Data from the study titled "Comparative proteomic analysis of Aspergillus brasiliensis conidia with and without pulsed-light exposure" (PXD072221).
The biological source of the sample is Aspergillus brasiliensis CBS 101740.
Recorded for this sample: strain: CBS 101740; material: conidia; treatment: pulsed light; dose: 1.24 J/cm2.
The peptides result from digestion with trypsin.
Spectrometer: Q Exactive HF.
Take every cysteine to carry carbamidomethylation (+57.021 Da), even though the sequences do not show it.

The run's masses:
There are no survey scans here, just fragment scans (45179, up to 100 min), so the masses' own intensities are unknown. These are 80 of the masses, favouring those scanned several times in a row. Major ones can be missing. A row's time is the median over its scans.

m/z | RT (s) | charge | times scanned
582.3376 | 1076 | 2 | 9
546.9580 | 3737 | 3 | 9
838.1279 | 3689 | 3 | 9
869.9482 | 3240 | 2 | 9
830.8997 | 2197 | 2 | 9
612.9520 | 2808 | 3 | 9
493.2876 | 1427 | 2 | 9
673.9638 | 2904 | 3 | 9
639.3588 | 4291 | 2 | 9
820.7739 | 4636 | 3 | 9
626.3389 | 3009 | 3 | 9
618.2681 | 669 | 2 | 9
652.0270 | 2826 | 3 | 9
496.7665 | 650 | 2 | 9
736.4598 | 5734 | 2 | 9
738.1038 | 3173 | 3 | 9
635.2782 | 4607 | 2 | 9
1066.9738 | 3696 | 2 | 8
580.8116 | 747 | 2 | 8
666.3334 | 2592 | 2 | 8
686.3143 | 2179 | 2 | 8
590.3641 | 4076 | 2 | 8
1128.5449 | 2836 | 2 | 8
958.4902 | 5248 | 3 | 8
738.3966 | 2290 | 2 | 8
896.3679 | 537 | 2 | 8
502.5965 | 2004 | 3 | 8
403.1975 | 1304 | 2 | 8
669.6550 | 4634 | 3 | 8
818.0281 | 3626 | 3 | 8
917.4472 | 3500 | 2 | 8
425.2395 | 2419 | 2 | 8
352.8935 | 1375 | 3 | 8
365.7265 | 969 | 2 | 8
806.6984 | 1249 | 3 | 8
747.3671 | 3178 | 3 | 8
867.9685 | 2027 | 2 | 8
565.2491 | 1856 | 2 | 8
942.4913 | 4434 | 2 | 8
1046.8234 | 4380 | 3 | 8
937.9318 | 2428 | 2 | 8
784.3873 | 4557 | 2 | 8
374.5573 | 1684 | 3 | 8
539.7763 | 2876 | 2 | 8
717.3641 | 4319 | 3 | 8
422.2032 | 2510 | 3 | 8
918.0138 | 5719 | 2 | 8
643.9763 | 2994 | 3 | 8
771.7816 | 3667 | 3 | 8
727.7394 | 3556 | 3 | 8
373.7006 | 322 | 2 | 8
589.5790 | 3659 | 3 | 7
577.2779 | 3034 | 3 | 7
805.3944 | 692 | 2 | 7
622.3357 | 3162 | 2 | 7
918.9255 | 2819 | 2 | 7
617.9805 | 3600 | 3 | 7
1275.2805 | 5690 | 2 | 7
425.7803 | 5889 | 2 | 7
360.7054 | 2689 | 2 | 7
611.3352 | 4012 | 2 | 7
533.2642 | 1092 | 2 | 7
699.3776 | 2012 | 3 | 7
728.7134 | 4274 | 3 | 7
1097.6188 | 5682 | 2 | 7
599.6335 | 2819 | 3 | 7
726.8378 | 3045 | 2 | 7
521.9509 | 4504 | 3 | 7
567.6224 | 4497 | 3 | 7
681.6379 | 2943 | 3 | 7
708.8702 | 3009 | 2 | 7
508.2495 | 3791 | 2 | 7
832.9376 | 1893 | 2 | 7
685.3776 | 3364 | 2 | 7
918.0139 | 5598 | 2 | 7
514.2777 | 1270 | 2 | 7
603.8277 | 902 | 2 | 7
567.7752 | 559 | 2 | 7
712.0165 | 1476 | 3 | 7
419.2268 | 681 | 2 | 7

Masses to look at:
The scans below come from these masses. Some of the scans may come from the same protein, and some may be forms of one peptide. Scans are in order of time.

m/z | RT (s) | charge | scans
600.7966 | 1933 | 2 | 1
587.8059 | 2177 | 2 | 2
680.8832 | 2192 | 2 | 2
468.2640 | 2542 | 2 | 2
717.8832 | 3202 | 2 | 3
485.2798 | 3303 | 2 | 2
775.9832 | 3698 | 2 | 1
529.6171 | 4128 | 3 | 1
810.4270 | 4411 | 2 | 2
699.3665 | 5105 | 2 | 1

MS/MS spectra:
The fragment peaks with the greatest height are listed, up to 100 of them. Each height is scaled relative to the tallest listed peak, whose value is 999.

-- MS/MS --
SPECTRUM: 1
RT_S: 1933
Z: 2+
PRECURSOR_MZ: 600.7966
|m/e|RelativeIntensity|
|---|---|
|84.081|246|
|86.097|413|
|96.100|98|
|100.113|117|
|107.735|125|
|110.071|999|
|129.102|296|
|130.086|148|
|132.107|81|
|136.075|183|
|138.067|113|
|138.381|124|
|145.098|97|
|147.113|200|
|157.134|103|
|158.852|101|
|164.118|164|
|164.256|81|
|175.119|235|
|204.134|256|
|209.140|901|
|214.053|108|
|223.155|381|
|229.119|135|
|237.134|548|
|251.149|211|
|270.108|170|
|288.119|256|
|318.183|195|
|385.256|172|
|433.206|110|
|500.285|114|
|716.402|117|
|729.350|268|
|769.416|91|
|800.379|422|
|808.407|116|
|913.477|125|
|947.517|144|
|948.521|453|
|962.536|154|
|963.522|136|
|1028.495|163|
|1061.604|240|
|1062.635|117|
Peak labels:
- 175.119: y1
- 385.256: y3
- 500.285: y4
- 729.350: y6
- 800.379: y7
- 913.477: y8
- 1028.495: y9
- 288.119: b3
- 270.108: b3-H2O
- 145.098: a2
- 86.097: immonium L/I
Candidate: ATDLANDDLPR
Estimated probability: 0.99

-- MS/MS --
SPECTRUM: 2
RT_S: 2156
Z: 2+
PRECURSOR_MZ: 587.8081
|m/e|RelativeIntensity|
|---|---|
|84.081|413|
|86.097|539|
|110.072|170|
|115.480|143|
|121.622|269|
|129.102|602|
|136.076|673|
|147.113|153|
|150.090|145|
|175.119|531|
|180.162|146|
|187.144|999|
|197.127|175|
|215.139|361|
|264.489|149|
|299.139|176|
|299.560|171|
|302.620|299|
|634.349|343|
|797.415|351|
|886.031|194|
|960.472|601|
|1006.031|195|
Peak labels:
- 175.119: y1
- 634.349: y6
- 797.415: y7
- 960.472: y8
- 215.139: b2
- 197.127: b2-H2O
- 187.144: a2
- 86.097: immonium L/I
- 136.076: immonium Y
Candidate: TIYYTSSLAR
Estimated probability: 0.90

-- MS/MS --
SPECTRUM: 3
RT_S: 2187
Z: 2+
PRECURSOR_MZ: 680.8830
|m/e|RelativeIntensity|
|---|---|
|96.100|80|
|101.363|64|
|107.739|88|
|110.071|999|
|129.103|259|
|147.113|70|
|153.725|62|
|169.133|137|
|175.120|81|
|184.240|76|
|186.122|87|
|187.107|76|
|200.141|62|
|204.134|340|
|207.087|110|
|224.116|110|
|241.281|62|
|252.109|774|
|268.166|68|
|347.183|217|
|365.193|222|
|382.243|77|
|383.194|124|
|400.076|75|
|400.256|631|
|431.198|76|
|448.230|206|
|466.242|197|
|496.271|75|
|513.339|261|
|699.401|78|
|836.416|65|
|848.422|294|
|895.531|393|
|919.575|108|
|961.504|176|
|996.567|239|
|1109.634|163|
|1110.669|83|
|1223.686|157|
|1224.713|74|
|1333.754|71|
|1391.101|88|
Peak labels:
- 147.113: y1
- 204.134: y2
- 400.256: y4
- 513.339: y5
- 699.401: y7
- 895.531: y9
- 996.567: y10
- 1223.686: y12
- 252.109: b2
- 365.193: b3
- 466.242: b4
- 848.422: b8
- 961.504: b9
- 129.103: y1-H2O
- 186.122: y2-H2O
- 187.107: y2-NH3
- 382.243: y4-H2O
- 347.183: b3-H2O
- 448.230: b4-H2O
- 224.116: a2
- 268.166: PVA internal
- 383.194: PVAD internal
- 110.071: immonium H
Candidate: HNITPVADLPVGK
Estimated probability: 0.99

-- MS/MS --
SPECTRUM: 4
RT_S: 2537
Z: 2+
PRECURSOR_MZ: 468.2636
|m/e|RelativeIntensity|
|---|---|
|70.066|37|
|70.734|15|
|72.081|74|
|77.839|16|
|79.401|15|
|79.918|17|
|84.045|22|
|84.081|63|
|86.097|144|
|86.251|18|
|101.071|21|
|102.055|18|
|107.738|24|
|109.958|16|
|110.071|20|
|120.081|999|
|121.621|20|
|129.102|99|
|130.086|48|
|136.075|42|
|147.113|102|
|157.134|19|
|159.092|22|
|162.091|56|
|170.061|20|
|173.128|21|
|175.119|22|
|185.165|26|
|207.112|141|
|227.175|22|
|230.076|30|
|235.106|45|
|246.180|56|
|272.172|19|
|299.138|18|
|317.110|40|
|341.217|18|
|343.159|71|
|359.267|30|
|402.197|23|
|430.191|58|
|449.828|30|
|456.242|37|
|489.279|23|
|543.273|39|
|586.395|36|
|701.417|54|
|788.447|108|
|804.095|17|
Peak labels:
- 147.113: y1
- 246.180: y2
- 359.267: y3
- 586.395: y5
- 701.417: y6
- 788.447: y7
- 235.106: b2
- 129.102: y1-H2O
- 130.086: y1-NH3
- 207.112: a2
- 227.175: LL internal
- 230.076: DN internal
- 317.110: SDN internal
- 341.217: NLL internal
- 343.159: DNL internal
- 430.191: SDNL internal
- 456.242: DNLL internal
- 72.081: immonium V
- 84.081: immonium K-NH3
- 86.097: immonium L/I
- 120.081: immonium F
Candidate: FSDNLLVK
Estimated probability: 0.99

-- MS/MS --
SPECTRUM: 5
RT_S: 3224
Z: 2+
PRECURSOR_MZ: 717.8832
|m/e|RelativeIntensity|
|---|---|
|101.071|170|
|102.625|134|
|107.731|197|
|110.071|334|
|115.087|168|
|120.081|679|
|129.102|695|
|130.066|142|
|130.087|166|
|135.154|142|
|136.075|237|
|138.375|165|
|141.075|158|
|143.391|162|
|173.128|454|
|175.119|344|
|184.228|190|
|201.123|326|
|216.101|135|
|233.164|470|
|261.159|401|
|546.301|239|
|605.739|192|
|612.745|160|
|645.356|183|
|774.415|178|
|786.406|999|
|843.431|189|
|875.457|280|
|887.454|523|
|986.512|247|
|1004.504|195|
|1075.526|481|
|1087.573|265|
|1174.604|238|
Peak labels:
- 175.119: y1
- 546.301: y5
- 645.356: y6
- 774.415: y7
- 875.457: y8
- 1004.504: y9
- 1075.526: y10
- 1174.604: y11
- 261.159: b2
- 233.164: a2
- 120.081: immonium F
Candidate: FLVAETEVGNISR
Estimated probability: 0.99

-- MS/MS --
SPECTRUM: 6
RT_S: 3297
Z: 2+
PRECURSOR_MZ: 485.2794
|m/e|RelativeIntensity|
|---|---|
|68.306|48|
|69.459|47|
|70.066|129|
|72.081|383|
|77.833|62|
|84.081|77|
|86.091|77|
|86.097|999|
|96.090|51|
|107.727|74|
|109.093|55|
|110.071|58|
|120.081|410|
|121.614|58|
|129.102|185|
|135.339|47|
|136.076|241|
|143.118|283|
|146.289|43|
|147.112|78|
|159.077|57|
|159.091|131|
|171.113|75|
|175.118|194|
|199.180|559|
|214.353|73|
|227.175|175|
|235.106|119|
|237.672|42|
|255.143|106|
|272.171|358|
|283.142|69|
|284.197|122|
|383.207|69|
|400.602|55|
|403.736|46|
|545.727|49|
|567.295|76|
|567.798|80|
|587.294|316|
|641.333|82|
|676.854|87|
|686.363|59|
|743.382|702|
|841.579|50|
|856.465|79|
Peak labels:
- 175.118: y1
- 272.171: y2
- 587.294: y4
- 686.363: y5
- 743.382: y6
- 856.465: y7
- 227.175: b2
- 284.197: b3
- 255.143: y2-NH3
- 383.207: y3-H2O
- 199.180: a2
- 143.118: LG-CO internal
- 171.113: LG internal
- 70.066: immonium P
- 72.081: immonium V
- 86.097: immonium L/I
- 159.091: immonium W
Candidate: LLGVWEPR
Estimated probability: 0.99

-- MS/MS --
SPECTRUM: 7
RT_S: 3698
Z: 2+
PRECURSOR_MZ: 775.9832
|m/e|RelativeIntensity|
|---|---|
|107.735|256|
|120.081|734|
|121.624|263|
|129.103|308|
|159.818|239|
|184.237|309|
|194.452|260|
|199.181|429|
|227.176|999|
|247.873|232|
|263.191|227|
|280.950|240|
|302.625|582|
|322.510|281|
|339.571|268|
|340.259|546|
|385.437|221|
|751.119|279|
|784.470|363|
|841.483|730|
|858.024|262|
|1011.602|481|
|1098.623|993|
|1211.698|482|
Peak labels:
- 784.470: y7
- 841.483: y8
- 1011.602: y10
- 1098.623: y11
- 1211.698: y12
- 227.176: b2
- 340.259: b3
- 199.181: a2
Candidate: ILLLSGIGPAAELKR
Estimated probability: 0.90

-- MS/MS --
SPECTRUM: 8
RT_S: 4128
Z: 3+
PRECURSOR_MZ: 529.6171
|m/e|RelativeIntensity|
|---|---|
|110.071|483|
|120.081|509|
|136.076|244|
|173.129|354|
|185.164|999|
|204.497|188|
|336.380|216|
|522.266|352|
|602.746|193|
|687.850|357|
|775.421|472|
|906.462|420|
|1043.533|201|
Peak labels:
- 775.421: y7
- 906.462: y8
- 1043.533: y9
- 522.266: y9^2
- 687.850: y12^2
- 185.164: a2
- 110.071: immonium H
Candidate: VISLMHMVVDTVSR
Estimated probability: 0.90

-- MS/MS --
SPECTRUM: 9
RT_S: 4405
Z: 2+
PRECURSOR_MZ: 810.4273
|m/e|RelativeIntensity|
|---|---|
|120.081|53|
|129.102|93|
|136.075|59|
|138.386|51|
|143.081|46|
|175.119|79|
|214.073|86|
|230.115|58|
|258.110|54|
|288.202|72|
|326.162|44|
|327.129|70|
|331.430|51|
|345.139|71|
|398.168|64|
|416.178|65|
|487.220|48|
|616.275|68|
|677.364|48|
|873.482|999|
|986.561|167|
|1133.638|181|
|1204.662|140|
Peak labels:
- 175.119: y1
- 288.202: y2
- 677.364: y5
- 873.482: y7
- 986.561: y8
- 1133.638: y9
- 1204.662: y10
- 143.081: b2
- 258.110: b3
- 345.139: b4
- 416.178: b5
- 487.220: b6
- 327.129: b4-H2O
- 398.168: b5-H2O
- 616.275: b7-H2O
- 230.115: a3
- 120.081: immonium F
- 136.075: immonium Y
Candidate: AADSAAFIPVPYEIR
Estimated probability: 0.99

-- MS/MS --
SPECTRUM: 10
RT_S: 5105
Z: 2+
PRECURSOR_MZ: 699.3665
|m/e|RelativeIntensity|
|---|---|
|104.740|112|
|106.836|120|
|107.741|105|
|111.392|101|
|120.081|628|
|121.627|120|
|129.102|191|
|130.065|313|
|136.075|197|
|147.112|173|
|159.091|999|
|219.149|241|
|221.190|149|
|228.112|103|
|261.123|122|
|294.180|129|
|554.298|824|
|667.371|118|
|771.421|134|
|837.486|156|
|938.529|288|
Peak labels:
- 147.112: y1
- 294.180: y2
- 554.298: y4
- 667.371: y5
- 837.486: y7
- 938.529: y8
- 129.102: y1-H2O
- 261.123: PY internal
- 120.081: immonium F
- 136.075: immonium Y
- 159.091: immonium W
Candidate: WSWTGLLPYFK
Estimated probability: 0.99

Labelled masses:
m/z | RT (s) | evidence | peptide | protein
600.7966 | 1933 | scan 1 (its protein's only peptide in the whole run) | ATDLANDDLPR | Peripheral subunit-binding (PSBD) domain-containing protein (A0A1L9UVR6) (rests on one peptide)
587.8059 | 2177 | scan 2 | TIYYTSSLAR | SAM-dependent MTase RsmB/NOP-type domain-containing protein (A0A1L9URL2)
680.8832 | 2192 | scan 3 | HNITPVADLPVGK | Glucose-methanol-choline oxidoreductase N-terminal domain-containing protein (A0A1L9U9G4)
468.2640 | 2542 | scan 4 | FSDNLLVK | Translocon Sec61/SecY plug domain-containing protein (A0A1L9UA36)
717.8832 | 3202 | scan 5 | FLVAETEVGNISR | SAM-dependent MTase RsmB/NOP-type domain-containing protein (A0A1L9URL2)
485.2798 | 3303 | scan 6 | LLGVWEPR | Translocon Sec61/SecY plug domain-containing protein (A0A1L9UA36)
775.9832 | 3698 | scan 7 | ILLLSGIGPAAELKR | Glucose-methanol-choline oxidoreductase N-terminal domain-containing protein (A0A1L9U9G4)
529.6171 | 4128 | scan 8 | VISLMHMVVDTVSR | Glucose-methanol-choline oxidoreductase N-terminal domain-containing protein (A0A1L9U9G4)
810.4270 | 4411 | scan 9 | AADSAAFIPVPYEIR | Eukaryotic translation initiation factor 3 subunit F (A0A1L9URA3)
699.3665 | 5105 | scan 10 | WSWTGLLPYFK | Glucose-methanol-choline oxidoreductase N-terminal domain-containing protein (A0A1L9U9G4)

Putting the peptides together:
- Scans 2 and 5: 2 peptides of SAM-dependent MTase RsmB/NOP-type domain-containing protein (ASPBRDRAFT_120071, A0A1L9URL2). These scans cover residues 127-139 and 645-654 of its 875 residues.
- Scans 3, 7, 8 and 10: 4 peptides of Glucose-methanol-choline oxidoreductase N-terminal domain-containing protein (ASPBRDRAFT_134278, A0A1L9U9G4). These scans cover residues 120-130, 280-307 and 408-421 of its 560 residues.
- Scans 4 and 6: 2 peptides of Translocon Sec61/SecY plug domain-containing protein (ASPBRDRAFT_184295, A0A1L9UA36). These scans cover residues 314-329 of its 478 residues.